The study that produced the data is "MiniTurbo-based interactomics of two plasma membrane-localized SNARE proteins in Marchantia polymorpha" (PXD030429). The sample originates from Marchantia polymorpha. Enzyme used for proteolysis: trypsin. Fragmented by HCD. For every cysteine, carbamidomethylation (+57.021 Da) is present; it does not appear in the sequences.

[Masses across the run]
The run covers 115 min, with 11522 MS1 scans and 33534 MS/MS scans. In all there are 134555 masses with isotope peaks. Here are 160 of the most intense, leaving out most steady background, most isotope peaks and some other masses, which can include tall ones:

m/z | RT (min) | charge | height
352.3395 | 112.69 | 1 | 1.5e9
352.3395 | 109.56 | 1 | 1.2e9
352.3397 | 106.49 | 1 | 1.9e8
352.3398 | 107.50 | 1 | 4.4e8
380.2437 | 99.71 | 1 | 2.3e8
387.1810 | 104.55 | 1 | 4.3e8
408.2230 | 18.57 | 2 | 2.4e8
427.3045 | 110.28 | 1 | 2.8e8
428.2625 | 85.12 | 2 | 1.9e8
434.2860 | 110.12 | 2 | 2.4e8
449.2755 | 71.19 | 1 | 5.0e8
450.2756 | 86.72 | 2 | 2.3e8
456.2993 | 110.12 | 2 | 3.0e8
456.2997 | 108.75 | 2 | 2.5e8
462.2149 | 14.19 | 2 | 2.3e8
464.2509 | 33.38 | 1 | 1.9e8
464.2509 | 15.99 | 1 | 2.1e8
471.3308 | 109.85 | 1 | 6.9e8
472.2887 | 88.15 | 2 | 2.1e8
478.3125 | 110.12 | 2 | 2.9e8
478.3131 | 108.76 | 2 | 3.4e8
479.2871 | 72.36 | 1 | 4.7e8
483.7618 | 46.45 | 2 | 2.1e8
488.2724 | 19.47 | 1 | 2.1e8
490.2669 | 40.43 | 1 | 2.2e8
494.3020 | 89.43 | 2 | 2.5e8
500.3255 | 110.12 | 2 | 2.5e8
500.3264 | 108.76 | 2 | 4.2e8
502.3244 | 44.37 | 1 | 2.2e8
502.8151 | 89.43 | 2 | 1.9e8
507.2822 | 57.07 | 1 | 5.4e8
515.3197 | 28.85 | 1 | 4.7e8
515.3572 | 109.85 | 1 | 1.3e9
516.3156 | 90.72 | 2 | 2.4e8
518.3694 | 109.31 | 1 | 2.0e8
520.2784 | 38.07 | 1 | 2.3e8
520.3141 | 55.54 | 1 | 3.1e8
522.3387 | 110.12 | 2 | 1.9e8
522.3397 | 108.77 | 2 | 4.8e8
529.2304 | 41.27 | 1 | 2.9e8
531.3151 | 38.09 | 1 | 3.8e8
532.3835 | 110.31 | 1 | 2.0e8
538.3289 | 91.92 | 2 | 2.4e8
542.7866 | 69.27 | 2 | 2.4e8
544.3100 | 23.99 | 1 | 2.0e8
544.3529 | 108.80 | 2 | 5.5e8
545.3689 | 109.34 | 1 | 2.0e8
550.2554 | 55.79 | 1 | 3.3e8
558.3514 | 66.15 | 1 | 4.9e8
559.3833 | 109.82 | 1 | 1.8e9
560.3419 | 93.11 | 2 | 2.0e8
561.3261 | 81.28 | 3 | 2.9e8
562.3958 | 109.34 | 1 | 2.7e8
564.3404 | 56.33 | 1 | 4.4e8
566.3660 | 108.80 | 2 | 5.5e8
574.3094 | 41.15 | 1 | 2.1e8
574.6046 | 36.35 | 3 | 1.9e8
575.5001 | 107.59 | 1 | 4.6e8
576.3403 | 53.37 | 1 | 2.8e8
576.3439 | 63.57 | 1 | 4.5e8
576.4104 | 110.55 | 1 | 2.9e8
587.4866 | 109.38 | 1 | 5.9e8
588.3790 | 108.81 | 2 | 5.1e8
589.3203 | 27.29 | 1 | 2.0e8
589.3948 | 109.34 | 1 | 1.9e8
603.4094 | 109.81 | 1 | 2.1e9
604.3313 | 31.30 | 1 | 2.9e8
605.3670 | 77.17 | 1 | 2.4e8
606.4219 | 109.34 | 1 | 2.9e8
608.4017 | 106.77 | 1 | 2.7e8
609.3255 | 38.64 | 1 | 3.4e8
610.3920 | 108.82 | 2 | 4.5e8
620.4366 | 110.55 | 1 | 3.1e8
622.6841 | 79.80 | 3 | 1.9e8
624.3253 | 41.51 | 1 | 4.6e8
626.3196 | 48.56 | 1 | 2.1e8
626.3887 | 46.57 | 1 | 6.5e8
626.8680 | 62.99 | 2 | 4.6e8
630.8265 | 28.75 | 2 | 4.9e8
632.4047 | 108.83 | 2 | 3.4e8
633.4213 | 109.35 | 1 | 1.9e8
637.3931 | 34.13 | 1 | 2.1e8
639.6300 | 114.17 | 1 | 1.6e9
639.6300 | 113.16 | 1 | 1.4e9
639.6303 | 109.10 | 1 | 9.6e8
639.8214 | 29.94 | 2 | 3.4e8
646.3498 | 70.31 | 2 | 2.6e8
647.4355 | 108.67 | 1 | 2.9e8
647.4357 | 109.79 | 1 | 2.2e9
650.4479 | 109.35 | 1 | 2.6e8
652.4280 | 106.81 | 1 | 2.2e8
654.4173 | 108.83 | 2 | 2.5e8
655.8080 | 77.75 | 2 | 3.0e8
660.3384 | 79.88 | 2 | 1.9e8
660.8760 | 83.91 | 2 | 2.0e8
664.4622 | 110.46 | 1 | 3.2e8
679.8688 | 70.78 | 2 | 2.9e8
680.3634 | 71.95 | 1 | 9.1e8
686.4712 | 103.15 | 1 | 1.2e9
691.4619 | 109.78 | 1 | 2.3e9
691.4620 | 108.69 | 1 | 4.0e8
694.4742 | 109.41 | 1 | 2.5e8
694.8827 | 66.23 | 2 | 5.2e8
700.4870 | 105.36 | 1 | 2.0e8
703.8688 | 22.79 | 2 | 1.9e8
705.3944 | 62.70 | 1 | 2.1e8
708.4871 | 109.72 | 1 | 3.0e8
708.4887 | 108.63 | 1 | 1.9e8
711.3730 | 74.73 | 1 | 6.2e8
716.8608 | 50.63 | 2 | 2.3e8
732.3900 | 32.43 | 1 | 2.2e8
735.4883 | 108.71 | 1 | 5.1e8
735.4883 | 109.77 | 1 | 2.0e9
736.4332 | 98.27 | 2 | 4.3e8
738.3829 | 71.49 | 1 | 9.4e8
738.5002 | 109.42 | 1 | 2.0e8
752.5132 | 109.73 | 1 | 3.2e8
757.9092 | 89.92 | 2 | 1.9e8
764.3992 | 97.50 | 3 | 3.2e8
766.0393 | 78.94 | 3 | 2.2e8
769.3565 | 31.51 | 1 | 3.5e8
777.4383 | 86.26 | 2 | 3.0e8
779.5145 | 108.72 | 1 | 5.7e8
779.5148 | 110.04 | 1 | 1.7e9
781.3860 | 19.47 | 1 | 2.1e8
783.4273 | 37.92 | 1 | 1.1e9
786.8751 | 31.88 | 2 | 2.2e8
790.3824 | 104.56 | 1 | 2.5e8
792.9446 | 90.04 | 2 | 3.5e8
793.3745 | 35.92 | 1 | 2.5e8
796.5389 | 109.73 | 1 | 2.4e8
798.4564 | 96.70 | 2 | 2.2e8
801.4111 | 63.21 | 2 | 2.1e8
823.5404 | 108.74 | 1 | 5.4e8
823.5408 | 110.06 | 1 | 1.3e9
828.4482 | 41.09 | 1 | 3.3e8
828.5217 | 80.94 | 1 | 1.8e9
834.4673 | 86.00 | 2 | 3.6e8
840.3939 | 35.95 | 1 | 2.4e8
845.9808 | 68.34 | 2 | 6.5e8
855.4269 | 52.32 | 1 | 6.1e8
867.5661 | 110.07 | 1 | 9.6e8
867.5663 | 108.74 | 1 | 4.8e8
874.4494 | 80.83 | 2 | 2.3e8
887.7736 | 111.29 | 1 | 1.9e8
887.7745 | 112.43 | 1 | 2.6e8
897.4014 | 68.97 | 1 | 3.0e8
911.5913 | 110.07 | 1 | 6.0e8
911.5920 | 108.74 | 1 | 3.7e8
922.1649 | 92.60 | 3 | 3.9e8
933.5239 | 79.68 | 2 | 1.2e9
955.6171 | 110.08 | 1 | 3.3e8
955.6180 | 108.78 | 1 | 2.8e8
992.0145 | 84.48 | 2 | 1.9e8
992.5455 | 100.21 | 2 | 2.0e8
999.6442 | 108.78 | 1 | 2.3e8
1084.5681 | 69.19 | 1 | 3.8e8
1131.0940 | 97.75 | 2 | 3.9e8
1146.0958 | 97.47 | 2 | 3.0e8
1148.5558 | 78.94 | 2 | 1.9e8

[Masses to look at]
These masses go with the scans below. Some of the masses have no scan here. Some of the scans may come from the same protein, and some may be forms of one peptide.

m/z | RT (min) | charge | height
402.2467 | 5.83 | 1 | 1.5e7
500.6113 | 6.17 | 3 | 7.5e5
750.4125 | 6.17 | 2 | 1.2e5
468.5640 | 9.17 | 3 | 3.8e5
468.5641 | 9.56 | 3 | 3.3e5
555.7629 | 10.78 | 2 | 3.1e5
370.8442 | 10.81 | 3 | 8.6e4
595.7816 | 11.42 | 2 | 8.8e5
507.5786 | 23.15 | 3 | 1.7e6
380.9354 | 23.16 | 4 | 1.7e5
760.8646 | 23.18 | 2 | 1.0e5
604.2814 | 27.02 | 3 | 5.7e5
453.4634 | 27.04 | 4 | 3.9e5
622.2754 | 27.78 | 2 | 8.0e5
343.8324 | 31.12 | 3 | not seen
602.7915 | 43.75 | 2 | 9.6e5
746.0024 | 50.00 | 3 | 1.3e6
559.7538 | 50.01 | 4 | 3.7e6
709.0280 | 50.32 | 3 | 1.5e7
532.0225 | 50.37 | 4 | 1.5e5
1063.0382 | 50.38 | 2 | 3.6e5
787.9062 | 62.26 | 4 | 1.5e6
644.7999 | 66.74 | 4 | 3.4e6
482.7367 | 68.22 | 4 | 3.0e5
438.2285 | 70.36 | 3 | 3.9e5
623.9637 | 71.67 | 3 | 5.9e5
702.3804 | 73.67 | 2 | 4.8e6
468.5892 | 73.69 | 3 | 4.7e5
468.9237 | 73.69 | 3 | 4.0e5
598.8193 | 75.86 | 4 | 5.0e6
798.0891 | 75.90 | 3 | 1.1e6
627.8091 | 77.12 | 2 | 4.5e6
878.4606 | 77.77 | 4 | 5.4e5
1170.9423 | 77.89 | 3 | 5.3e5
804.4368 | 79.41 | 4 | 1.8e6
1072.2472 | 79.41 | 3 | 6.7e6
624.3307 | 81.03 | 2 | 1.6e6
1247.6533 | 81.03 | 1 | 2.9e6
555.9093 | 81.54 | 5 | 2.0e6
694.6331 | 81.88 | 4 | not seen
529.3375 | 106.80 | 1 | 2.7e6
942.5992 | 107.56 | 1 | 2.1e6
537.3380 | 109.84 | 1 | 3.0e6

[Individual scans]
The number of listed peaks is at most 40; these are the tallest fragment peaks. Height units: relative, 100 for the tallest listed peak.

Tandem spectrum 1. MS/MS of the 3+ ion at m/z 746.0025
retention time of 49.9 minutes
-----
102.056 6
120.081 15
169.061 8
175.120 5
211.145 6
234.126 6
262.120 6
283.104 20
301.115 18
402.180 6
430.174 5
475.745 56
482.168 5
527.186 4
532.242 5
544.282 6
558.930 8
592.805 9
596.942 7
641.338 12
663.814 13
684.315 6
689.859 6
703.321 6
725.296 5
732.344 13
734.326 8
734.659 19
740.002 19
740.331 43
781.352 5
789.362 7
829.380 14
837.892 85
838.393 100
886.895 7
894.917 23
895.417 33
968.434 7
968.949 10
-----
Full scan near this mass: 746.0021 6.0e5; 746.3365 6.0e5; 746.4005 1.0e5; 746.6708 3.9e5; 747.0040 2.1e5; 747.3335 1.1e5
Identified fragments: {"175.120": "y1", "475.745": "y8^2+", "663.814": "y11^2+", "732.344": "y12^2+", "789.362": "y13^2+", "837.892": "y14^2+", "894.917": "y15^2+", "301.115": "b3", "829.380": "y14-NH3^2+", "169.061": "b2-H2O", "283.104": "b3-H2O", "430.174": "b4-H2O", "102.056": "a1", "740.002": "parent-H2O^3+", "740.331": "parent-NH3^3+", "234.126": "NF-CO internal", "262.120": "NF internal", "120.081": "imm. F", "838.393": "y14^2+ M+1", "895.417": "y15^2+ M+1"}
Potential peptides:
* EGNFNPNHNFDNREAAFSR - 90%
Source protein: BAT2 N-terminal domain-containing protein (AXG93_4291s1000, A0A176VQG3)

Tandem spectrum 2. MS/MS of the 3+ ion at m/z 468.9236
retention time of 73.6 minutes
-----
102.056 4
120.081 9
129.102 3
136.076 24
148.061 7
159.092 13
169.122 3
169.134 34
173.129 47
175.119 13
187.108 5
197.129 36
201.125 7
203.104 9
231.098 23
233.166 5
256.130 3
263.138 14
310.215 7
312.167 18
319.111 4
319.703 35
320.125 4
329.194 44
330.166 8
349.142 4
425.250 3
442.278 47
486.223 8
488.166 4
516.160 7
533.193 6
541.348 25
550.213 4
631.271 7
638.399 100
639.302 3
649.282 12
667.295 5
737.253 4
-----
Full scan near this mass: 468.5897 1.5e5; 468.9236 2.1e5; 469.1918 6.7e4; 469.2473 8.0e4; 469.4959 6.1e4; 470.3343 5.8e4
Identified fragments: {"175.119": "y1", "329.194": "y3", "442.278": "y4", "541.348": "y5", "638.399": "y6", "319.703": "y6^2+", "231.098": "b2", "330.166": "b3", "667.295": "b6", "312.167": "y3-NH3", "425.250": "y4-NH3", "486.223": "b5-H2O", "649.282": "b6-H2O", "203.104": "a2", "639.302": "a6", "169.134": "VP-CO internal", "187.108": "VS internal", "197.129": "VP internal", "263.138": "YV internal", "310.215": "PVL internal", "102.056": "imm. E", "136.076": "imm. Y"}
Potential peptides:
* TEVSSYVPVLPGR isolated at M+1 - 99%
Source protein: BAT2 N-terminal domain-containing protein (AXG93_4291s1000, A0A176VQG3)

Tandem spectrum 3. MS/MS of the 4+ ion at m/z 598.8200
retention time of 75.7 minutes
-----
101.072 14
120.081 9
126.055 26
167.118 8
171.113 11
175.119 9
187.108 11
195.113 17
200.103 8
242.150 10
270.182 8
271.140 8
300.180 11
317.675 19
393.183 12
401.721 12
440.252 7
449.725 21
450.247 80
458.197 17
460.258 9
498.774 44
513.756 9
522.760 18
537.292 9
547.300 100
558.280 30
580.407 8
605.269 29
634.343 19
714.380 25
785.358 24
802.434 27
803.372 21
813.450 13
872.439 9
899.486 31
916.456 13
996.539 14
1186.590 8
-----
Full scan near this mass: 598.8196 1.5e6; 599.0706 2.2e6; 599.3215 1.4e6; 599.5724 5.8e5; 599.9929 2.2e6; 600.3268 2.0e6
Identified fragments: {"175.119": "y1", "537.292": "y4", "634.343": "y5", "317.675": "y5^2+", "802.434": "y7", "401.721": "y7^2+", "899.486": "y8", "450.247": "y8^2+", "996.539": "y9", "498.774": "y9^2+", "547.300": "y10^2+", "458.197": "b4", "605.269": "b5", "803.372": "b7", "916.456": "b8", "522.760": "b9^2+", "558.280": "b10^2+", "1186.590": "b11", "785.358": "b7-H2O", "393.183": "b7-H2O^2+", "449.725": "b8-H2O^2+", "513.756": "b9-H2O^2+", "167.118": "PP-CO internal", "195.113": "PP internal", "200.103": "QA internal", "242.150": "LQ internal", "271.140": "QAA internal", "440.252": "PTLQ internal", "460.258": "PPPPA internal", "101.072": "imm. Q", "120.081": "imm. F"}
Potential peptides:
* RGEDFPTLQAALPPPPAPPQHR - 99%
Source protein: BAT2 N-terminal domain-containing protein (AXG93_4291s1000, A0A176VQG3)

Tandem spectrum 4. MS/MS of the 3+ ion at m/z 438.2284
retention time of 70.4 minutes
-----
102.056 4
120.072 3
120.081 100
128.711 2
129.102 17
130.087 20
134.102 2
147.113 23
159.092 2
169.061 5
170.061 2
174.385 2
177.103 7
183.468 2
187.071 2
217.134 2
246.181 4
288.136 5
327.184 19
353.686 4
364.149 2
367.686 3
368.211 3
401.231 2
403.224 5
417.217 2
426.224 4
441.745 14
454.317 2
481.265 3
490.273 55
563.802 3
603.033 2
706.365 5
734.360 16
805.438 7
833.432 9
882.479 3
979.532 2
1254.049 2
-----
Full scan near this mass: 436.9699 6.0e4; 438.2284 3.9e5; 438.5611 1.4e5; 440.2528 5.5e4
Identified fragments: {"147.113": "y1", "246.181": "y2", "368.211": "y6^2+", "882.479": "y7", "441.745": "y7^2+", "979.532": "y8", "490.273": "y8^2+", "327.184": "y8^3+", "563.802": "y9^2+", "187.071": "b2", "734.360": "b6", "367.686": "b6^2+", "129.102": "y1-H2O", "130.087": "y1-NH3", "481.265": "y8-H2O^2+", "169.061": "b2-H2O", "102.056": "a1", "706.365": "a6", "401.231": "PFR internal", "120.081": "imm. F"}
Potential peptides:
* EGFPFREGFVK - 99%
Source protein: BAT2 N-terminal domain-containing protein (AXG93_4291s1000, A0A176VQG3)

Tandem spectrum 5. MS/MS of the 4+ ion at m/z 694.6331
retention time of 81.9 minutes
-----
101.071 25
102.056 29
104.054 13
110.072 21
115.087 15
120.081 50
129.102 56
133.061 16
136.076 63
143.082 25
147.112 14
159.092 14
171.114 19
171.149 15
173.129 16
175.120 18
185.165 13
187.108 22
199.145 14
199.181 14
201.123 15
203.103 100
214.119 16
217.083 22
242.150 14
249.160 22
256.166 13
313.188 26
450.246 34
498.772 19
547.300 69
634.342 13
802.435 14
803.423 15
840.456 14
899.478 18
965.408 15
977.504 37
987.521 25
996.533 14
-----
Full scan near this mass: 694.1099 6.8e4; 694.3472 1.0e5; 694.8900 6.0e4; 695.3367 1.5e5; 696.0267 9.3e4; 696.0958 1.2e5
Identified fragments: {"175.120": "y1", "634.342": "y5", "802.435": "y7", "899.478": "y8", "450.246": "y8^2+", "996.533": "y9", "498.772": "y9^2+", "547.300": "y10^2+", "171.114": "b2", "840.456": "b8", "987.521": "b9", "256.166": "AAL internal", "313.188": "LQA internal", "101.071": "imm. Q", "102.056": "imm. E", "110.072": "imm. H", "120.081": "imm. F"}
Potential peptides:
* AVVLRGEDFPTLQAALPPPPAPPQHR isolated at M+1 - 90%
Source protein: BAT2 N-terminal domain-containing protein (AXG93_4291s1000, A0A176VQG3)

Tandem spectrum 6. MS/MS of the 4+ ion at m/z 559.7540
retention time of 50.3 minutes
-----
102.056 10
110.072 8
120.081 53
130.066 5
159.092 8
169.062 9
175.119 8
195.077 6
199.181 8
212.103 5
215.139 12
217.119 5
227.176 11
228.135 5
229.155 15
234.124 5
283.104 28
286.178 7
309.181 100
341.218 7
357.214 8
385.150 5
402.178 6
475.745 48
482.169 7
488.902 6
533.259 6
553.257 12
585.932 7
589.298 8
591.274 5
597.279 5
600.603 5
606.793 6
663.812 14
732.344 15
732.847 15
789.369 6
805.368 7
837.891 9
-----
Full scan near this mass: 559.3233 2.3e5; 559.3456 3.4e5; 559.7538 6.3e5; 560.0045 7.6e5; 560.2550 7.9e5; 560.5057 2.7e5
The same neutral mass as scan 1, at another charge and at about the same time. The peaks in common include scan 1's y1, y8^2+, y11^2+, y12^2+, y13^2+ and y14^2+.
Identified fragments: {"175.119": "y1", "475.745": "y8^2+", "533.259": "y9^2+", "606.793": "y10^2+", "663.812": "y11^2+", "732.344": "y12^2+", "789.369": "y13^2+", "837.891": "y14^2+", "169.062": "b2-H2O", "283.104": "b3-H2O", "102.056": "a1", "212.103": "NP internal", "110.072": "imm. H", "120.081": "imm. F", "732.847": "y12^2+ M+1"}
Potential peptides:
* EGNFNPNHNFDNREAAFSR - 90%
Source protein: BAT2 N-terminal domain-containing protein (AXG93_4291s1000, A0A176VQG3)

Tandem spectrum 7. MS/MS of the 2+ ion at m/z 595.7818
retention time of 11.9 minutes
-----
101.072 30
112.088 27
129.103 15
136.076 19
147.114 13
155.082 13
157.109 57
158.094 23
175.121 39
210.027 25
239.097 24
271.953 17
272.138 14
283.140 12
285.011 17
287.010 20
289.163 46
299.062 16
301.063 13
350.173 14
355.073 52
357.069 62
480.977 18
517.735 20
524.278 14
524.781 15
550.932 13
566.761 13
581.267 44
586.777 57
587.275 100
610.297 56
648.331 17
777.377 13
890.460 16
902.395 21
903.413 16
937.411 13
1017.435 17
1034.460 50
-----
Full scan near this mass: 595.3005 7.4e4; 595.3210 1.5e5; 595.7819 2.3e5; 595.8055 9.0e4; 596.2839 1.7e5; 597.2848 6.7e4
Identified fragments: {"175.121": "y1", "289.163": "y3", "581.267": "y5", "937.411": "y9", "1034.460": "y10", "517.735": "y10^2+", "610.297": "b6", "902.395": "b8", "157.109": "y1-H2O", "158.094": "y1-NH3", "272.138": "y3-NH3", "1017.435": "y10-NH3", "586.777": "parent-H2O^2+", "587.275": "parent-NH3^2+", "112.088": "imm. R-NH3", "136.076": "imm. Y"}
Potential peptides:
* RPPSGDYEGGR - 99%
Source protein: BAT2 N-terminal domain-containing protein (AXG93_4291s1000, A0A176VQG3)

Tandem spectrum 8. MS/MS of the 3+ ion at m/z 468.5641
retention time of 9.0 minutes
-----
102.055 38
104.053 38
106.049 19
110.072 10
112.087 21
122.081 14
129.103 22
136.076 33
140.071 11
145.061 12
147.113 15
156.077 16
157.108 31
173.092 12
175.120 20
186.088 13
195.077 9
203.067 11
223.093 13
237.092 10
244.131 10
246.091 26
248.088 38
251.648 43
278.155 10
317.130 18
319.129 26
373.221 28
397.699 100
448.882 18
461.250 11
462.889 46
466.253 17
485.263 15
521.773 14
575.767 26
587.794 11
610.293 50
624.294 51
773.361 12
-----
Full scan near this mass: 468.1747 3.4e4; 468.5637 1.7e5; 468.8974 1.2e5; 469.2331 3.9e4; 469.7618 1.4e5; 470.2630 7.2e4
Relative to scan 7, this peptide measures about 213.12 Da heavier. Recurring here: that scan's b6 and y1. Shifted by that mass, divided by the ion's charge: that scan's y10^2+ to 624.294 (y12^2+ here).
Identified fragments: {"175.120": "y1", "251.648": "y5^2+", "397.699": "y7^2+", "575.767": "y11^2+", "624.294": "y12^2+", "610.293": "b6", "773.361": "b7", "157.108": "y1-H2O", "485.263": "y5-NH3", "462.889": "parent-NH3^3+", "145.061": "SG internal", "102.055": "imm. E", "112.087": "imm. R-NH3", "136.076": "imm. Y"}
Potential peptides:
* RPPSGDYEGGRGR - 99%
Source protein: BAT2 N-terminal domain-containing protein (AXG93_4291s1000, A0A176VQG3)

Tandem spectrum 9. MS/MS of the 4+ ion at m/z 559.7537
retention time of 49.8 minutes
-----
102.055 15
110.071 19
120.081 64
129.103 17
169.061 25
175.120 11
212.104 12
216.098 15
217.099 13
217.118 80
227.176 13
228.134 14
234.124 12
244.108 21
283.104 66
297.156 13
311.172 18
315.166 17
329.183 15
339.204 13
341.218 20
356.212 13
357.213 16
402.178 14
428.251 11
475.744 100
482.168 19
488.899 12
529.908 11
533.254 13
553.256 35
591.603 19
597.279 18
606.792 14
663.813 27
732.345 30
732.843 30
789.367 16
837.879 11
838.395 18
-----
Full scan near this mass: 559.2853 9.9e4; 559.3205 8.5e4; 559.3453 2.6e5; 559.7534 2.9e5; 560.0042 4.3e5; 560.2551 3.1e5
The same neutral mass as scan 1, in a different charge state and at about the same time. The peaks in common include scan 1's y1, y8^2+, y11^2+, y12^2+, y13^2+ and y14^2+.
Identified fragments: {"175.120": "y1", "475.744": "y8^2+", "533.254": "y9^2+", "606.792": "y10^2+", "663.813": "y11^2+", "732.345": "y12^2+", "789.367": "y13^2+", "837.879": "y14^2+", "169.061": "b2-H2O", "283.104": "b3-H2O", "102.055": "a1", "212.104": "NP internal", "110.071": "imm. H", "120.081": "imm. F", "732.843": "y12^2+ M+1"}
Potential peptides:
* EGNFNPNHNFDNREAAFSR - 90%
Source protein: BAT2 N-terminal domain-containing protein (AXG93_4291s1000, A0A176VQG3)

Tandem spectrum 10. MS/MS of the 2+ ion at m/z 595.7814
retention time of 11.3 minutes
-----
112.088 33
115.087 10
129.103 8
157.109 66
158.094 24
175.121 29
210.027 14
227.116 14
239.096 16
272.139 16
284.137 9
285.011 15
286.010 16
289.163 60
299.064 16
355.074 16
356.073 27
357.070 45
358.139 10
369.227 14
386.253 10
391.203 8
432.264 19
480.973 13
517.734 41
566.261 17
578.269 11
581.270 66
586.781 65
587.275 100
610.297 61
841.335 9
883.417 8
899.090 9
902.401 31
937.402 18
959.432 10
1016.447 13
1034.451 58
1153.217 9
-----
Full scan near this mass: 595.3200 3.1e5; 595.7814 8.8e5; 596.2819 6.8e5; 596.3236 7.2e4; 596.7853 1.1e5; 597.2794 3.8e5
Same precursor as scan 7. Recurring here: scan 7's b6, b8, y1, y3, y5, y9, y10 and y10^2+.
Identified fragments: {"175.121": "y1", "289.163": "y3", "581.270": "y5", "937.402": "y9", "1034.451": "y10", "517.734": "y10^2+", "610.297": "b6", "902.401": "b8", "959.432": "b9", "1016.447": "b10", "157.109": "y1-H2O", "158.094": "y1-NH3", "272.139": "y3-NH3", "586.781": "parent-H2O^2+", "587.275": "parent-NH3^2+", "112.088": "imm. R-NH3"}
Potential peptides:
* RPPSGDYEGGR - 99%
Source protein: BAT2 N-terminal domain-containing protein (AXG93_4291s1000, A0A176VQG3)

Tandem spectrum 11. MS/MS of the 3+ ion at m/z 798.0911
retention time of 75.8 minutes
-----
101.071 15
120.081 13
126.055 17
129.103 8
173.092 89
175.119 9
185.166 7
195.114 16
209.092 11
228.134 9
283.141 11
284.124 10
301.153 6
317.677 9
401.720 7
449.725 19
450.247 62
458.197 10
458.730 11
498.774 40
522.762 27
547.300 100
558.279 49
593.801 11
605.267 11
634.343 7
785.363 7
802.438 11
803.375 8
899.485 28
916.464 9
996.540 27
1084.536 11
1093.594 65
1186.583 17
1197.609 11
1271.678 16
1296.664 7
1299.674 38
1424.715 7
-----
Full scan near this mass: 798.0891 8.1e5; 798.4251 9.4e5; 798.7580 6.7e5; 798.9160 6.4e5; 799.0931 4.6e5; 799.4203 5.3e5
The same neutral mass as scan 3, at another charge and at about the same time. Shared peaks include that scan's y5^2+, y7, y7^2+, y8, y8^2+, y9, y9^2+ and y10^2+.
Identified fragments: {"175.119": "y1", "634.343": "y5", "317.677": "y5^2+", "802.438": "y7", "401.720": "y7^2+", "899.485": "y8", "450.247": "y8^2+", "996.540": "y9", "498.774": "y9^2+", "1093.594": "y10", "547.300": "y10^2+", "458.197": "b4", "605.267": "b5", "803.375": "b7", "916.464": "b8", "458.730": "b8^2+", "522.762": "b9^2+", "558.279": "b10^2+", "1186.583": "b11", "593.801": "b11^2+", "1299.674": "b12", "785.363": "b7-H2O", "449.725": "b8-H2O^2+", "1271.678": "a12", "195.114": "PP internal", "101.071": "imm. Q", "120.081": "imm. F"}
Potential peptides:
* RGEDFPTLQAALPPPPAPPQHR - 99%
Source protein: BAT2 N-terminal domain-containing protein (AXG93_4291s1000, A0A176VQG3)

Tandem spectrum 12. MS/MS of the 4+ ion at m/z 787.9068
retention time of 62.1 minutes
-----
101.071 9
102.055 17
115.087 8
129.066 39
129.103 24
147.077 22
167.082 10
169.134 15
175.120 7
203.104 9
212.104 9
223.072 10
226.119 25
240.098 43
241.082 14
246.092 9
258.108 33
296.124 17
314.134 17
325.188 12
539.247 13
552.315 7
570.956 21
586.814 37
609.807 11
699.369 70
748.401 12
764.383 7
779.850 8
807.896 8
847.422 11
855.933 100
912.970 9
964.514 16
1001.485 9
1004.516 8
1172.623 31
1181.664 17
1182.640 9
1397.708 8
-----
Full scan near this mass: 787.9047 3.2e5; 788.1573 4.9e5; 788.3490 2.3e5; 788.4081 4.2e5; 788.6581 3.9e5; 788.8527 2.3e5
Identified fragments: {"748.401": "y7", "1004.516": "y10", "1172.623": "y12", "586.814": "y12^2+", "1397.708": "y14", "699.369": "y14^2+", "855.933": "y17^2+", "570.956": "y17^3+", "964.514": "y28^3+", "258.108": "b2", "1001.485": "b29^3+", "129.103": "y1-H2O", "847.422": "y17-NH3^2+", "240.098": "b2-H2O", "241.082": "b2-NH3", "102.055": "a1", "129.066": "AG internal", "226.119": "QP internal", "296.124": "PSE-H2O internal", "314.134": "PSE internal", "325.188": "QPV internal", "539.247": "PSEPQ internal", "552.315": "PVQNL internal", "101.071": "imm. Q"}
Potential peptides:
* EQPVQNLSKETALPSEPQPAGQAGSRPGFK - 60%
* other - 40%
Source protein: BAT2 N-terminal domain-containing protein (AXG93_4291s1000, A0A176VQG3), if the peptide is right

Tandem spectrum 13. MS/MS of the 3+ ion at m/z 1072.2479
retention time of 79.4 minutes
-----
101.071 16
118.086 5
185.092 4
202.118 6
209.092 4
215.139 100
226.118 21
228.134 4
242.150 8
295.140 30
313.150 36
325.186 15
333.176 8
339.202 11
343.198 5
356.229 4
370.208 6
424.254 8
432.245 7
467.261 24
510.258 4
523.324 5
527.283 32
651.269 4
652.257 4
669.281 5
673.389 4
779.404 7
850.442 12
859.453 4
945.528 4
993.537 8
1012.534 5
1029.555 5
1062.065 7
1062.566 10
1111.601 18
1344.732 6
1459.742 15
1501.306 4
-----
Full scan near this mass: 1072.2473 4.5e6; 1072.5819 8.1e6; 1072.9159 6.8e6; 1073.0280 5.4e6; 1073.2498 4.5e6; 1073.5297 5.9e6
Identified fragments: {"118.086": "y1", "215.139": "y2", "343.198": "y3", "527.283": "y5", "993.537": "y9", "242.150": "b2", "370.208": "b3", "850.442": "b15^2+", "1012.534": "b18^2+", "1062.065": "b19^2+", "1111.601": "b20^2+", "1344.732": "b24^2+", "325.186": "y3-H2O", "510.258": "y5-NH3", "945.528": "b8-H2O", "185.092": "PS internal", "226.118": "QP internal", "228.134": "QV internal", "295.140": "QPS-H2O internal", "313.150": "QPS internal", "339.202": "PLQ internal", "424.254": "PQVV internal", "467.261": "LQPQ internal", "523.324": "PQVVV internal", "101.071": "imm. Q", "1062.566": "b19^2+ M+1"}
Potential peptides:
* LQQLSQKHPGDEPLQPQVVVPQLQPSQPV - 90%
Source protein: BAT2 N-terminal domain-containing protein (AXG93_4291s1000, A0A176VQG3)

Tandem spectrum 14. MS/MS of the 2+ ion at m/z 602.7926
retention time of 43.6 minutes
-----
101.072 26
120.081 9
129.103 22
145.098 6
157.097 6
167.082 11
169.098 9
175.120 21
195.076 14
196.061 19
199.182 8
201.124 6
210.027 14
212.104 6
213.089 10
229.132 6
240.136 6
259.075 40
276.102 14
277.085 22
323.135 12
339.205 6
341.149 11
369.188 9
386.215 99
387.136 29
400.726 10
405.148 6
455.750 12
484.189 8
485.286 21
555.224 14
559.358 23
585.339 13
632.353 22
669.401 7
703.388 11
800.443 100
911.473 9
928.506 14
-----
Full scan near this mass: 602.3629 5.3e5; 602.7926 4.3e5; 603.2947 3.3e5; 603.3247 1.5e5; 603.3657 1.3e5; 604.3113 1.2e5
Identified fragments: {"175.120": "y1", "386.215": "y4", "485.286": "y5", "632.353": "y6", "703.388": "y7", "800.443": "y8", "400.726": "y8^2+", "928.506": "y9", "277.085": "b2", "405.148": "b3", "369.188": "y4-NH3", "911.473": "y9-NH3", "213.089": "b2-CH4SO", "259.075": "b2-H2O", "341.149": "b3-CH4SO", "387.136": "b3-H2O", "484.189": "b4-H2O", "555.224": "b5-H2O", "169.098": "PA internal", "212.104": "PGG internal", "276.102": "M[Oxidation]Q internal", "101.072": "imm. Q", "120.081": "imm. F"}
Potential peptides:
* EM[Oxidation]QPAFVPGGR - 99%
Source protein: BAT2 N-terminal domain-containing protein (AXG93_4291s1000, A0A176VQG3)

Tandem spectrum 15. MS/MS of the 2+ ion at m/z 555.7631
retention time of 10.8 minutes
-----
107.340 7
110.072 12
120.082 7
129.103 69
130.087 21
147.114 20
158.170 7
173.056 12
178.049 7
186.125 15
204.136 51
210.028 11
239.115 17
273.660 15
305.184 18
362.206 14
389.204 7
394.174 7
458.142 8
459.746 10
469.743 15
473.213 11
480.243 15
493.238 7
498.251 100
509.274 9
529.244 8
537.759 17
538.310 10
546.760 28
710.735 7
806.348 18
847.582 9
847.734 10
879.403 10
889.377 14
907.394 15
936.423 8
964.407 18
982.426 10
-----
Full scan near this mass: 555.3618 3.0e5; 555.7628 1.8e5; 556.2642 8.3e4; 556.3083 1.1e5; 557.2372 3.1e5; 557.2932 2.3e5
Identified fragments: {"147.114": "y1", "204.136": "y2", "305.184": "y3", "362.206": "y4", "509.274": "y5", "469.743": "y9^2+", "498.251": "y10^2+", "173.056": "b2", "473.213": "b5", "806.348": "b8", "907.394": "b9", "129.103": "y1-H2O", "130.087": "y1-NH3", "186.125": "y2-H2O", "389.204": "y7-NH3^2+", "889.377": "b9-H2O", "879.403": "a9", "546.760": "parent-H2O^2+", "120.082": "imm. F"}
Potential peptides:
* DGSGREFGTGK - 99%
Source protein: BAT2 N-terminal domain-containing protein (AXG93_4291s1000, A0A176VQG3)

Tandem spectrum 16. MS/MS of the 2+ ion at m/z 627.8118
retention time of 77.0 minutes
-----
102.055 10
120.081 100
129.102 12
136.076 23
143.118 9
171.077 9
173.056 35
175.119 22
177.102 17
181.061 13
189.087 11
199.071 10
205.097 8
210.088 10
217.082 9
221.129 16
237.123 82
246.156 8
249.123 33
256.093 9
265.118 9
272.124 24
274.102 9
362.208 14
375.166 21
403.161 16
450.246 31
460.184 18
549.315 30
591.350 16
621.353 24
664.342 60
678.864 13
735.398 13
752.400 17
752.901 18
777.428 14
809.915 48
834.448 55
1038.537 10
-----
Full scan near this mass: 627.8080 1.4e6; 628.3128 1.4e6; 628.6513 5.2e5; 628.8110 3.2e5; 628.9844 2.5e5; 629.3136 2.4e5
Identified fragments: {"175.119": "y1", "246.156": "y2", "450.246": "y4", "549.315": "y5", "664.342": "y6", "777.428": "y7", "834.448": "y8", "1038.537": "y10", "217.082": "b2", "274.102": "b3", "199.071": "b2-H2O", "256.093": "b3-H2O", "403.161": "b4-H2O", "460.184": "b5-H2O", "102.055": "a1", "189.087": "a2", "177.102": "GF-CO internal", "205.097": "GF internal", "272.124": "DVG internal", "120.081": "imm. F"}
Potential peptides:
* ESGFGIDVGFAR - 99%
Source protein: BAT2 N-terminal domain-containing protein (AXG93_4291s1000, A0A176VQG3)

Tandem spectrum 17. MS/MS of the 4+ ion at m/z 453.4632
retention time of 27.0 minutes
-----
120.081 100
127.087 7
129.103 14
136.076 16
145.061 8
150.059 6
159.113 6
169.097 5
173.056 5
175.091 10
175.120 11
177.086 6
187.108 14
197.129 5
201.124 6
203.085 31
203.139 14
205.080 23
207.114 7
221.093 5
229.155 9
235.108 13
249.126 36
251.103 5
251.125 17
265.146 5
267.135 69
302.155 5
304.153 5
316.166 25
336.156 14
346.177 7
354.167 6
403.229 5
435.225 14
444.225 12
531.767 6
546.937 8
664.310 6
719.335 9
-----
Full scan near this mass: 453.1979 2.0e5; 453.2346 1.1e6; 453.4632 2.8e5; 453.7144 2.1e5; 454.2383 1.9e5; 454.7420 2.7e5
Identified fragments: {"175.120": "y1", "403.229": "y3", "719.335": "y6", "302.155": "y8^3+", "531.767": "y10^2+", "546.937": "y15^3+", "173.056": "b2", "145.061": "a2", "120.081": "imm. F"}
Potential peptides:
* DGSGREFGTGKDSNLDR - 90%
Source protein: BAT2 N-terminal domain-containing protein (AXG93_4291s1000, A0A176VQG3)

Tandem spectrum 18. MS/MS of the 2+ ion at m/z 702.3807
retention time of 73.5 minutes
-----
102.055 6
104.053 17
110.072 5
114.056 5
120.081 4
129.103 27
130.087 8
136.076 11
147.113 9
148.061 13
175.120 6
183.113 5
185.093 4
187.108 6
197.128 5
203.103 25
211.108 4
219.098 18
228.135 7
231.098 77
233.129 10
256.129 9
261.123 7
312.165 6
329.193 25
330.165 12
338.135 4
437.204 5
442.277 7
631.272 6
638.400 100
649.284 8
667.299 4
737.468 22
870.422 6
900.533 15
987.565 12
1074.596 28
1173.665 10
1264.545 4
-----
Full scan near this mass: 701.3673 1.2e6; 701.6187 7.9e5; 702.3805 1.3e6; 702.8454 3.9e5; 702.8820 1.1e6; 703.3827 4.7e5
Identified fragments: {"175.120": "y1", "329.193": "y3", "442.277": "y4", "638.400": "y6", "737.468": "y7", "900.533": "y8", "987.565": "y9", "1074.596": "y10", "1173.665": "y11", "231.098": "b2", "330.165": "b3", "667.299": "b6", "312.165": "y3-NH3", "649.284": "b6-H2O", "203.103": "a2", "187.108": "VS internal", "197.128": "VP internal", "338.135": "SSY internal", "437.204": "VSSY internal", "102.055": "imm. E", "136.076": "imm. Y"}
Potential peptides:
* TEVSSYVPVLPGR - 99%
Source protein: BAT2 N-terminal domain-containing protein (AXG93_4291s1000, A0A176VQG3)

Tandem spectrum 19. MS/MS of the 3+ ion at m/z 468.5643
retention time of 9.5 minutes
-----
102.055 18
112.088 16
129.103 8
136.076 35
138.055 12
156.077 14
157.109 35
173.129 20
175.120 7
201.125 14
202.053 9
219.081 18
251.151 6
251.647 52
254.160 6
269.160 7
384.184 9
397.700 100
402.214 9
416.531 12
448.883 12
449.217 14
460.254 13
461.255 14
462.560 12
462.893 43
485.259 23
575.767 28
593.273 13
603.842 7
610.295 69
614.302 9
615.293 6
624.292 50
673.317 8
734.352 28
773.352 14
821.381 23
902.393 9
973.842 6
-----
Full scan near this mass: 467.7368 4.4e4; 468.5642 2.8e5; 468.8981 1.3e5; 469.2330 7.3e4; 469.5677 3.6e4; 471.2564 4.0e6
The same precursor as scan 8. Recurring here: scan 8's b6, b7, y1, y5^2+, y7^2+, y11^2+ and y12^2+.
Identified fragments: {"175.120": "y1", "251.647": "y5^2+", "397.700": "y7^2+", "575.767": "y11^2+", "624.292": "y12^2+", "416.531": "y12^3+", "254.160": "b2", "610.295": "b6", "773.352": "b7", "902.393": "b8", "615.293": "b12^2+", "157.109": "y1-H2O", "485.259": "y5-NH3", "614.302": "y6-NH3", "593.273": "b6-NH3", "462.560": "parent-H2O^3+", "462.893": "parent-NH3^3+", "102.055": "imm. E", "112.088": "imm. R-NH3", "136.076": "imm. Y"}
Potential peptides:
* RPPSGDYEGGRGR - 99%
Source protein: BAT2 N-terminal domain-containing protein (AXG93_4291s1000, A0A176VQG3)

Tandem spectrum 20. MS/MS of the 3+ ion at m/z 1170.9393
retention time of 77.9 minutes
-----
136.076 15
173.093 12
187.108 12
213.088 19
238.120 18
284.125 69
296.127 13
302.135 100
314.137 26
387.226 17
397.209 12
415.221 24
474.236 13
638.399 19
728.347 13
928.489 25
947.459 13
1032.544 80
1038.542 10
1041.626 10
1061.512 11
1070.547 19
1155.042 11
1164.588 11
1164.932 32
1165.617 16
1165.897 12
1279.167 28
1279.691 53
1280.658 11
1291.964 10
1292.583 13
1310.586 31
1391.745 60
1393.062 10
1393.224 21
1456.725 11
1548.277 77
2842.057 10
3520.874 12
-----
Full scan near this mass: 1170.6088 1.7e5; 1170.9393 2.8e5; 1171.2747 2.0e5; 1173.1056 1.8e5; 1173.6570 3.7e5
Identified fragments: {"638.399": "y6", "1279.167": "y25^2+", "1391.745": "y27^2+", "1548.277": "y30^2+", "302.135": "b3", "415.221": "b4", "728.347": "b7", "213.088": "b2-H2O", "284.125": "b3-H2O", "397.209": "b4-H2O", "387.226": "a4", "1164.588": "parent-H2O^3+", "1164.932": "parent-NH3^3+", "173.093": "TA internal", "187.108": "VS internal", "296.127": "PSE-H2O internal", "314.137": "PSE internal", "136.076": "imm. Y"}
Potential peptides:
* ETALPSEPQPAGQAGSRPGFKTEVSSYVPVLPGR isolated at M+1 - 60%
* other - 40%
Source protein: BAT2 N-terminal domain-containing protein (AXG93_4291s1000, A0A176VQG3), if the peptide is right

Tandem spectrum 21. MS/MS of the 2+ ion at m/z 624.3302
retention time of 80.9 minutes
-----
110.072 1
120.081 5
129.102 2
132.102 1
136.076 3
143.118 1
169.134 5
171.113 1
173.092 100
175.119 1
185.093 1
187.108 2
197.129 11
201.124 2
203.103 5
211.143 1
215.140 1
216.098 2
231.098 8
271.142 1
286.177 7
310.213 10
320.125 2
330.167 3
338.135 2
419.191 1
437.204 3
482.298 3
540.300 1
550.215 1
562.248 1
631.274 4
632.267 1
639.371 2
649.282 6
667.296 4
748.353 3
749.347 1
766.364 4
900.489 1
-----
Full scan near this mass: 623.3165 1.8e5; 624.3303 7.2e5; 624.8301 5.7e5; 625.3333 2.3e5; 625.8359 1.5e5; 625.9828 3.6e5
Against scan 18, this peptide measures about 156.10 Da lighter. Shared peaks include scan 18's b2, b3 and b6. Moved by the same mass: scan 18's y3 to 173.092 (y2 here), y4 to 286.177 (y3 here), y6 to 482.298 (y5 here).
Identified fragments: {"173.092": "y2", "286.177": "y3", "482.298": "y5", "231.098": "b2", "330.167": "b3", "667.296": "b6", "766.364": "b7", "900.489": "y9-H2O", "649.282": "b6-H2O", "748.353": "b7-H2O", "203.103": "a2", "169.134": "VP-CO internal", "187.108": "VS internal", "197.129": "VP internal", "211.143": "LP internal", "310.213": "PVL internal", "320.125": "SSY-H2O internal", "338.135": "SSY internal", "437.204": "VSSY internal", "136.076": "imm. Y"}
Potential peptides:
* TEVSSYVPVLPG - 99%
Source protein: BAT2 N-terminal domain-containing protein (AXG93_4291s1000, A0A176VQG3)

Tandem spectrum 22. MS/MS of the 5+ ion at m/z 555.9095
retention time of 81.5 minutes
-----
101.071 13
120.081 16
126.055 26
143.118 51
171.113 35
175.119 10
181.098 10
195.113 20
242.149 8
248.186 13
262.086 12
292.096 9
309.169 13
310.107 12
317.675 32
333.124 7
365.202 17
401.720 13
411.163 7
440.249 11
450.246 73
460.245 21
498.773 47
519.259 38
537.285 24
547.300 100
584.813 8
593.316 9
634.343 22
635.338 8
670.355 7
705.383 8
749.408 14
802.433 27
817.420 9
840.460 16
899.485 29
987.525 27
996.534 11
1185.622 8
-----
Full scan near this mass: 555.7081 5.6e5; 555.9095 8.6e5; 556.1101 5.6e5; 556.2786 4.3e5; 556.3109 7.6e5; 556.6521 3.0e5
Identified fragments: {"175.119": "y1", "537.285": "y4", "634.343": "y5", "317.675": "y5^2+", "705.383": "y6", "802.433": "y7", "401.720": "y7^2+", "899.485": "y8", "450.246": "y8^2+", "996.534": "y9", "498.773": "y9^2+", "547.300": "y10^2+", "365.202": "y10^3+", "171.113": "b2", "840.460": "b8", "987.525": "b9", "1185.622": "b11", "593.316": "b11^2+", "749.408": "b14^2+", "143.118": "a2", "195.113": "PP internal", "242.149": "LQ internal", "440.249": "PTLQ internal", "101.071": "imm. Q", "120.081": "imm. F"}
Potential peptides:
* AVVLRGEDFPTLQAALPPPPAPPQHR isolated at M+1 - 99%
Source protein: BAT2 N-terminal domain-containing protein (AXG93_4291s1000, A0A176VQG3)

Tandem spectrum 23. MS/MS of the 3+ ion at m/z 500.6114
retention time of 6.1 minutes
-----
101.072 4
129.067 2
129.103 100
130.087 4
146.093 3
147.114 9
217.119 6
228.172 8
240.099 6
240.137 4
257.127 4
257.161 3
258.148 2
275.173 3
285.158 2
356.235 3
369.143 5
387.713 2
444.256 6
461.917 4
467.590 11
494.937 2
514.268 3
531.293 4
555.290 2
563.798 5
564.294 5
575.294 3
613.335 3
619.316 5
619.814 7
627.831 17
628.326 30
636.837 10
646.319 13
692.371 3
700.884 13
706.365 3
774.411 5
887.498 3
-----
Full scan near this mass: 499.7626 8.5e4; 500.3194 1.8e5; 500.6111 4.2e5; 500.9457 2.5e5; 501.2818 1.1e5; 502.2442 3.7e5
Identified fragments: {"147.114": "y1", "275.173": "y2", "531.293": "y4", "646.319": "y5", "774.411": "y6", "387.713": "y6^2+", "887.498": "y7", "444.256": "y7^2+", "636.837": "y10^2+", "700.884": "y11^2+", "467.590": "y11^3+", "228.172": "b2", "356.235": "b3", "613.335": "b5", "129.103": "y1-H2O", "130.087": "y1-NH3", "257.161": "y2-H2O", "258.148": "y2-NH3", "514.268": "y4-NH3", "563.798": "y9-H2O^2+", "564.294": "y9-NH3^2+", "627.831": "y10-H2O^2+", "628.326": "y10-NH3^2+", "692.371": "y11-NH3^2+", "494.937": "parent-NH3^3+", "257.127": "QQ internal", "101.072": "imm. Q"}
Potential peptides:
* VKQQELKDQQQK - 99%
Source protein: BAT2 N-terminal domain-containing protein (AXG93_4291s1000, A0A176VQG3)

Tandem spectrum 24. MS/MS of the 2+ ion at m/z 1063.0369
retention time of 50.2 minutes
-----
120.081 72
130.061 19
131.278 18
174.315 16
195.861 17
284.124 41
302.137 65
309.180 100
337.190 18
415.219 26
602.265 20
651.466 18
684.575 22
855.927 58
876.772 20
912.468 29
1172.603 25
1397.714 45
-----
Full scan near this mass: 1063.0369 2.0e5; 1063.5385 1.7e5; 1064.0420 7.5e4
Identified fragments: {"1172.603": "y12", "1397.714": "y14", "855.927": "y17^2+", "912.468": "y18^2+", "302.137": "b3", "415.219": "b4", "284.124": "b3-H2O", "120.081": "imm. F"}
Potential peptides:
* ETALPSEPQPAGQAGSRPGFK - 60%
* other - 40%
Source protein: BAT2 N-terminal domain-containing protein (AXG93_4291s1000, A0A176VQG3), if the peptide is right

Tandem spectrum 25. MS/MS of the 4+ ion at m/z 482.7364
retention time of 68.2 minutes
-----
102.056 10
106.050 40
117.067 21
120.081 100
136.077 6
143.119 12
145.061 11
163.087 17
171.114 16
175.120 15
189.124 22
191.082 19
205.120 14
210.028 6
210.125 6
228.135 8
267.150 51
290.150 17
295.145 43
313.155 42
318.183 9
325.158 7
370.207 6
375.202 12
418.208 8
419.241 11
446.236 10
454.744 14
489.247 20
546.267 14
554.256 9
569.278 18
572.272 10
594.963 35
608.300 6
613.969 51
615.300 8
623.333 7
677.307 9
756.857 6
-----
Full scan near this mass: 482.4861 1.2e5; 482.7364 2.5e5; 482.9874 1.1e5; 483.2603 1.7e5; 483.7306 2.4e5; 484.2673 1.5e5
Identified fragments: {"175.120": "y1", "419.241": "y3", "210.125": "y3^2+", "623.333": "y5", "454.744": "y7^2+", "569.278": "y9^2+", "594.963": "y15^3+", "613.969": "y16^3+", "145.061": "b2", "677.307": "b7", "117.067": "a2", "228.135": "IN internal", "375.202": "FIN internal", "102.056": "imm. E", "120.081": "imm. F"}
Potential peptides:
* SGGGRDFINDREGFPFR isolated at M+1 - 99%
Source protein: BAT2 N-terminal domain-containing protein (AXG93_4291s1000, A0A176VQG3)

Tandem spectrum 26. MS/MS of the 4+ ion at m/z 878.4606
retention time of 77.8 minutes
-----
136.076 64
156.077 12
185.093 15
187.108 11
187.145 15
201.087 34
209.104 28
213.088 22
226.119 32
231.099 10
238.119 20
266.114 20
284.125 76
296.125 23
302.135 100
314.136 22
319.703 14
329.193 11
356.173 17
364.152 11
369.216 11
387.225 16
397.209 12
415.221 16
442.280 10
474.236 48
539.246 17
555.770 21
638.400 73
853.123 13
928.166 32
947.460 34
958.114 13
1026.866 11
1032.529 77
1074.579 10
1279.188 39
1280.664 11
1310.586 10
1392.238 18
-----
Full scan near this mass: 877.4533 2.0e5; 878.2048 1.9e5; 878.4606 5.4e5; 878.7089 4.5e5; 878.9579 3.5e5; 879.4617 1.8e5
Identified fragments: {"329.193": "y3", "442.280": "y4", "638.400": "y6", "319.703": "y6^2+", "1074.579": "y10", "1279.188": "y25^2+", "853.123": "y25^3+", "928.166": "y27^3+", "1032.529": "y30^3+", "231.099": "b2", "302.135": "b3", "415.221": "b4", "213.088": "b2-H2O", "284.125": "b3-H2O", "397.209": "b4-H2O", "387.225": "a4", "185.093": "PS internal", "187.108": "VS internal", "226.119": "PQ internal", "296.125": "PSE-H2O internal", "314.136": "PSE internal", "369.216": "ALPS internal", "539.246": "PSEPQ internal", "136.076": "imm. Y"}
Potential peptides:
* ETALPSEPQPAGQAGSRPGFKTEVSSYVPVLPGR isolated at M+1 - 85%
* other - 15%
Source protein: BAT2 N-terminal domain-containing protein (AXG93_4291s1000, A0A176VQG3)

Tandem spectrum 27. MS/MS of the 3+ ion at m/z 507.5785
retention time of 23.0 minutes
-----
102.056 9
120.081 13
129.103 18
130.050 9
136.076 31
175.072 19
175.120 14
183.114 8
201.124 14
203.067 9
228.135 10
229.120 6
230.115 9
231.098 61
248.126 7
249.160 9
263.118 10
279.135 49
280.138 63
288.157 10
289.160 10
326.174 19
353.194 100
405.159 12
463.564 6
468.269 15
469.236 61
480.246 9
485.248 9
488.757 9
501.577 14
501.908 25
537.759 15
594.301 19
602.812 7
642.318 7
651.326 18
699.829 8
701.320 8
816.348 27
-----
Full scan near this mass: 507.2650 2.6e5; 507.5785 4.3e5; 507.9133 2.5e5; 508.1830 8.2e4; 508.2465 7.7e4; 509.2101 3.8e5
Identified fragments: {"175.120": "y1", "353.194": "y6^2+", "488.757": "y8^2+", "602.812": "y10^2+", "469.236": "y12^3+", "203.067": "b2", "701.320": "b6", "816.348": "b7", "468.269": "y4-NH3", "480.246": "y8-NH3^2+", "537.759": "y9-NH3^2+", "594.301": "y10-NH3^2+", "651.326": "y11-NH3^2+", "175.072": "a2", "501.577": "parent-H2O^3+", "501.908": "parent-NH3^3+", "201.124": "LD-CO internal", "228.135": "NL internal", "229.120": "LD internal", "136.076": "imm. Y"}
Potential peptides:
* DSNLDRDGYGRPR - 99%
Source protein: BAT2 N-terminal domain-containing protein (AXG93_4291s1000, A0A176VQG3)

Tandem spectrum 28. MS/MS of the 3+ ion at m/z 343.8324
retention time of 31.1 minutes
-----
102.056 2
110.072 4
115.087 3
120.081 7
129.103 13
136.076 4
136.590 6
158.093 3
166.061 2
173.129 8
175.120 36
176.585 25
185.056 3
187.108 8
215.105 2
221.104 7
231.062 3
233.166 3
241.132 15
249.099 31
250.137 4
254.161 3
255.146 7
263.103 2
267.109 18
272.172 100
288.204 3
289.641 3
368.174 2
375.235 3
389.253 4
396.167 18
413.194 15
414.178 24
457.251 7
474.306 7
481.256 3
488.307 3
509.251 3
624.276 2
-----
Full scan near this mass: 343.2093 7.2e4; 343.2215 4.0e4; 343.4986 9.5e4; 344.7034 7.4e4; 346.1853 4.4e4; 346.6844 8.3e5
Identified fragments: {"175.120": "y1", "272.172": "y2", "136.590": "y2^2+", "267.109": "b2", "414.178": "b3", "158.093": "y1-NH3", "254.161": "y2-H2O", "255.146": "y2-NH3", "249.099": "b2-H2O", "396.167": "b3-H2O", "509.251": "b4-H2O", "624.276": "b5-H2O", "102.056": "a1", "231.062": "DD internal", "110.072": "imm. H", "120.081": "imm. F"}
Potential peptides:
* EHFIDDPR isolated at M+1 - 95%
Source protein: BAT2 N-terminal domain-containing protein (AXG93_4291s1000, A0A176VQG3)

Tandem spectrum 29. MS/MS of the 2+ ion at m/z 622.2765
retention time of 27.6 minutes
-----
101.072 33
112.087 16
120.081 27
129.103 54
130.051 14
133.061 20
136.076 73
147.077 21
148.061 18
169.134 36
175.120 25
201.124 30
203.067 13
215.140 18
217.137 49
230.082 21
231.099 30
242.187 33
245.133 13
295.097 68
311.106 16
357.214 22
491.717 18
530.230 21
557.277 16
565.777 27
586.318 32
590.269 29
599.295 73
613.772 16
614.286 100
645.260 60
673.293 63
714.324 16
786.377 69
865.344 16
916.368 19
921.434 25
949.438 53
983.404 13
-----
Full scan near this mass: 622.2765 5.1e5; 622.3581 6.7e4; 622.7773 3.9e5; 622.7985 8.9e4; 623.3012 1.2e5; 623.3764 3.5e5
Identified fragments: {"175.120": "y1", "599.295": "y5", "714.324": "y6", "916.368": "y8", "530.230": "b5", "645.260": "b6", "865.344": "b8", "613.772": "parent-NH3^2+", "112.087": "imm. R-NH3", "120.081": "imm. F", "136.076": "imm. Y"}
Potential peptides:
* GNRSDDYGFGR - 99%
Source protein: BAT2 N-terminal domain-containing protein (AXG93_4291s1000, A0A176VQG3)

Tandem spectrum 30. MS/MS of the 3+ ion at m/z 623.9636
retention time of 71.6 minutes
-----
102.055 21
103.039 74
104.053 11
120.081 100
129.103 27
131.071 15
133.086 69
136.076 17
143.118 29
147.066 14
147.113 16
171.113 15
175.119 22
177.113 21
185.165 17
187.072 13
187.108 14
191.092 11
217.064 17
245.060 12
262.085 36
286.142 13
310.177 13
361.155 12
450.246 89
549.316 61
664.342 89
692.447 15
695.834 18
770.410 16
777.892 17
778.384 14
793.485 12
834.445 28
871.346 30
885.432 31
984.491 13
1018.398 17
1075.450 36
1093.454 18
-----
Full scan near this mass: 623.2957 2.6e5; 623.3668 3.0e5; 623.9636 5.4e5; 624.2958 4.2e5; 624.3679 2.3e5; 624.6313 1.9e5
Against scan 16, the neutral mass is about 615.26 Da heavier. The peaks in common include scan 16's y1, y4, y5, y6 and y8.
Identified fragments: {"175.119": "y1", "450.246": "y4", "549.316": "y5", "664.342": "y6", "834.445": "y8", "777.892": "y15^2+", "187.072": "b2", "1093.454": "b11", "871.346": "b9-H2O", "1075.450": "b11-H2O", "102.055": "a1", "143.118": "GI-CO internal", "171.113": "GI internal", "286.142": "GID internal", "120.081": "imm. F"}
Potential peptides:
* EGEGSRESGFGIDVGFAR - 90%
Source protein: BAT2 N-terminal domain-containing protein (AXG93_4291s1000, A0A176VQG3)

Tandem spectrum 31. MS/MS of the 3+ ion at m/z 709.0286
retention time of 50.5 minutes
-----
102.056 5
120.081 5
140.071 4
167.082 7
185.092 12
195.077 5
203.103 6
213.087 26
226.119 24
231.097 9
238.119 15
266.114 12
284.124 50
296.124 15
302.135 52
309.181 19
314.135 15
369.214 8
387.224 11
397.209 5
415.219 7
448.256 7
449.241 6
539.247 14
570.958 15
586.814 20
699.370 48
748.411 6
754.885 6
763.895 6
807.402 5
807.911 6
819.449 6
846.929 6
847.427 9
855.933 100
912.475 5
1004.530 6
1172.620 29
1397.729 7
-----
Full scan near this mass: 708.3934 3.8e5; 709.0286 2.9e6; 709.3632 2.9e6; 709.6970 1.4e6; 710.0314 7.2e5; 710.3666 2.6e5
Identified fragments: {"448.256": "y4", "748.411": "y7", "819.449": "y8", "1004.530": "y10", "1172.620": "y12", "586.814": "y12^2+", "1397.729": "y14", "699.370": "y14^2+", "763.895": "y15^2+", "807.402": "y16^2+", "855.933": "y17^2+", "912.475": "y18^2+", "231.097": "b2", "302.135": "b3", "415.219": "b4", "754.885": "y15-H2O^2+", "846.929": "y17-H2O^2+", "847.427": "y17-NH3^2+", "213.087": "b2-H2O", "284.124": "b3-H2O", "397.209": "b4-H2O", "102.056": "a1", "203.103": "a2", "387.224": "a4", "167.082": "PS-H2O internal", "185.092": "PS internal", "226.119": "PQ internal", "296.124": "PSE-H2O internal", "314.135": "PSE internal", "369.214": "ALPS internal", "539.247": "PSEPQ internal", "120.081": "imm. F"}
Potential peptides:
* ETALPSEPQPAGQAGSRPGFK - 99%
Source protein: BAT2 N-terminal domain-containing protein (AXG93_4291s1000, A0A176VQG3)

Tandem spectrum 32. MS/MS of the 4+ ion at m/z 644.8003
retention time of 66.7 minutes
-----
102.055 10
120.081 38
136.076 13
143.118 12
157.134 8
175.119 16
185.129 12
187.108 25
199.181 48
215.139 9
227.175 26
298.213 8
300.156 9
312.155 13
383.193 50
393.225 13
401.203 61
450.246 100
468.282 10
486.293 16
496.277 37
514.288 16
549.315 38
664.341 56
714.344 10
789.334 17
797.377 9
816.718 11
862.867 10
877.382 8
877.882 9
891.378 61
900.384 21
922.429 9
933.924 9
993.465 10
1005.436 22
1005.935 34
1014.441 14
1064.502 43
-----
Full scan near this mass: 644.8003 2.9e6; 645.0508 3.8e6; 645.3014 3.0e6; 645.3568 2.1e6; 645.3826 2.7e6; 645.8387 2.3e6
Compared with scan 30, this peptide measures about 706.30 Da heavier. The peaks in common include that scan's y1, y4, y5 and y6.
Identified fragments: {"175.119": "y1", "393.225": "y3", "450.246": "y4", "549.315": "y5", "664.341": "y6", "797.377": "y22^3+", "900.384": "b17^2+", "1014.441": "b19^2+", "789.334": "b15-H2O^2+", "862.867": "b16-H2O^2+", "891.378": "b17-H2O^2+", "1005.436": "b19-H2O^2+", "1005.935": "b19-NH3^2+", "102.055": "a1", "120.081": "imm. F", "136.076": "imm. Y"}
Potential peptides:
* EGSYNREGEGSRESGFGIDVGFAR - 90%
Source protein: BAT2 N-terminal domain-containing protein (AXG93_4291s1000, A0A176VQG3)

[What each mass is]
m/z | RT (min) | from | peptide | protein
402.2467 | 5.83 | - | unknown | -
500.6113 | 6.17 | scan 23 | VKQQELKDQQQK | BAT2 N-terminal domain-containing protein (A0A176VQG3)
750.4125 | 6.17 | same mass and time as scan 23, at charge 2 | VKQQELKDQQQK | BAT2 N-terminal domain-containing protein (A0A176VQG3)
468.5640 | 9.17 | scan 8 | RPPSGDYEGGRGR | BAT2 N-terminal domain-containing protein (A0A176VQG3)
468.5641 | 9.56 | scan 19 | RPPSGDYEGGRGR | BAT2 N-terminal domain-containing protein (A0A176VQG3)
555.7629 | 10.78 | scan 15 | DGSGREFGTGK | BAT2 N-terminal domain-containing protein (A0A176VQG3)
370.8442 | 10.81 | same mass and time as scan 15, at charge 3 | DGSGREFGTGK | BAT2 N-terminal domain-containing protein (A0A176VQG3)
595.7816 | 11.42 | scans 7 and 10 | RPPSGDYEGGR | BAT2 N-terminal domain-containing protein (A0A176VQG3)
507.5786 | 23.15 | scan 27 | DSNLDRDGYGRPR | BAT2 N-terminal domain-containing protein (A0A176VQG3)
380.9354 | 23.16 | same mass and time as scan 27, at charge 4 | DSNLDRDGYGRPR | BAT2 N-terminal domain-containing protein (A0A176VQG3)
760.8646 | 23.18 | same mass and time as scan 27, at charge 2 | DSNLDRDGYGRPR | BAT2 N-terminal domain-containing protein (A0A176VQG3)
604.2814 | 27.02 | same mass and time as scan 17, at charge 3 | DGSGREFGTGKDSNLDR | BAT2 N-terminal domain-containing protein (A0A176VQG3)
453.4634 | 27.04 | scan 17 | DGSGREFGTGKDSNLDR | BAT2 N-terminal domain-containing protein (A0A176VQG3)
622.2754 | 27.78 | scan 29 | GNRSDDYGFGR | BAT2 N-terminal domain-containing protein (A0A176VQG3)
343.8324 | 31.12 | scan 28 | EHFIDDPR isolated at M+1 | BAT2 N-terminal domain-containing protein (A0A176VQG3)
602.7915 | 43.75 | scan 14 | EM[Oxidation]QPAFVPGGR | BAT2 N-terminal domain-containing protein (A0A176VQG3)
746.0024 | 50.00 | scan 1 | EGNFNPNHNFDNREAAFSR | BAT2 N-terminal domain-containing protein (A0A176VQG3)
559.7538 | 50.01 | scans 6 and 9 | EGNFNPNHNFDNREAAFSR | BAT2 N-terminal domain-containing protein (A0A176VQG3)
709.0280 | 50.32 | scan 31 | ETALPSEPQPAGQAGSRPGFK | BAT2 N-terminal domain-containing protein (A0A176VQG3)
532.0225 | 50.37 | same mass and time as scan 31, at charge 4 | ETALPSEPQPAGQAGSRPGFK | BAT2 N-terminal domain-containing protein (A0A176VQG3)
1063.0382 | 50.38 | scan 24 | ETALPSEPQPAGQAGSRPGFK (uncertain) | BAT2 N-terminal domain-containing protein (A0A176VQG3), if the peptide is right
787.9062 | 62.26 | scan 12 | EQPVQNLSKETALPSEPQPAGQAGSRPGFK (uncertain) | BAT2 N-terminal domain-containing protein (A0A176VQG3), if the peptide is right
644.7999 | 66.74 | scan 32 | EGSYNREGEGSRESGFGIDVGFAR | BAT2 N-terminal domain-containing protein (A0A176VQG3)
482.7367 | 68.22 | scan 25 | SGGGRDFINDREGFPFR isolated at M+1 | BAT2 N-terminal domain-containing protein (A0A176VQG3)
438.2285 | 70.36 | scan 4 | EGFPFREGFVK | BAT2 N-terminal domain-containing protein (A0A176VQG3)
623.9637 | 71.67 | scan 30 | EGEGSRESGFGIDVGFAR | BAT2 N-terminal domain-containing protein (A0A176VQG3)
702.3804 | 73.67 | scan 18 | TEVSSYVPVLPGR | BAT2 N-terminal domain-containing protein (A0A176VQG3)
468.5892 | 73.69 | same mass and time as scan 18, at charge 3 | TEVSSYVPVLPGR | BAT2 N-terminal domain-containing protein (A0A176VQG3)
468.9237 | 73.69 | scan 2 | TEVSSYVPVLPGR isolated at M+1 | BAT2 N-terminal domain-containing protein (A0A176VQG3)
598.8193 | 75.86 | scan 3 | RGEDFPTLQAALPPPPAPPQHR | BAT2 N-terminal domain-containing protein (A0A176VQG3)
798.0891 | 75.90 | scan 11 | RGEDFPTLQAALPPPPAPPQHR | BAT2 N-terminal domain-containing protein (A0A176VQG3)
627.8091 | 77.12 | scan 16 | ESGFGIDVGFAR | BAT2 N-terminal domain-containing protein (A0A176VQG3)
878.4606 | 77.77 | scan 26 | ETALPSEPQPAGQAGSRPGFKTEVSSYVPVLPGR isolated at M+1 | BAT2 N-terminal domain-containing protein (A0A176VQG3)
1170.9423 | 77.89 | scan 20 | ETALPSEPQPAGQAGSRPGFKTEVSSYVPVLPGR isolated at M+1 (uncertain) | BAT2 N-terminal domain-containing protein (A0A176VQG3), if the peptide is right
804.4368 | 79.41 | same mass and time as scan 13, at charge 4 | LQQLSQKHPGDEPLQPQVVVPQLQPSQPV | BAT2 N-terminal domain-containing protein (A0A176VQG3)
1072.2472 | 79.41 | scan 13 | LQQLSQKHPGDEPLQPQVVVPQLQPSQPV | BAT2 N-terminal domain-containing protein (A0A176VQG3)
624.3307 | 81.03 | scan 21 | TEVSSYVPVLPG | BAT2 N-terminal domain-containing protein (A0A176VQG3)
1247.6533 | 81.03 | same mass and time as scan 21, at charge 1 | TEVSSYVPVLPG | BAT2 N-terminal domain-containing protein (A0A176VQG3)
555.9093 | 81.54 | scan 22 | AVVLRGEDFPTLQAALPPPPAPPQHR isolated at M+1 | BAT2 N-terminal domain-containing protein (A0A176VQG3)
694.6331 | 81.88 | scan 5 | AVVLRGEDFPTLQAALPPPPAPPQHR isolated at M+1 | BAT2 N-terminal domain-containing protein (A0A176VQG3)
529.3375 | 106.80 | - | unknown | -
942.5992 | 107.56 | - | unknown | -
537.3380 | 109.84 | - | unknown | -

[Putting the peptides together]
- Scans 1, 2, 3, 4, 5, 6, 7, 8, 9, 10, 11, 13, 14, 15, 16, 17, 18, 19, 21, 22, 23, 25, 26, 27, 28, 29, 30, 31 and 32: 22 peptides of BAT2 N-terminal domain-containing protein (AXG93_4291s1000, A0A176VQG3). These scans cover residues 263-288, 298-338, 354-387, 429-436, 438-448, 454-507, 562-607 and 638-650 of its 2921 residues. Scans 12, 20 and 24 may belong here too.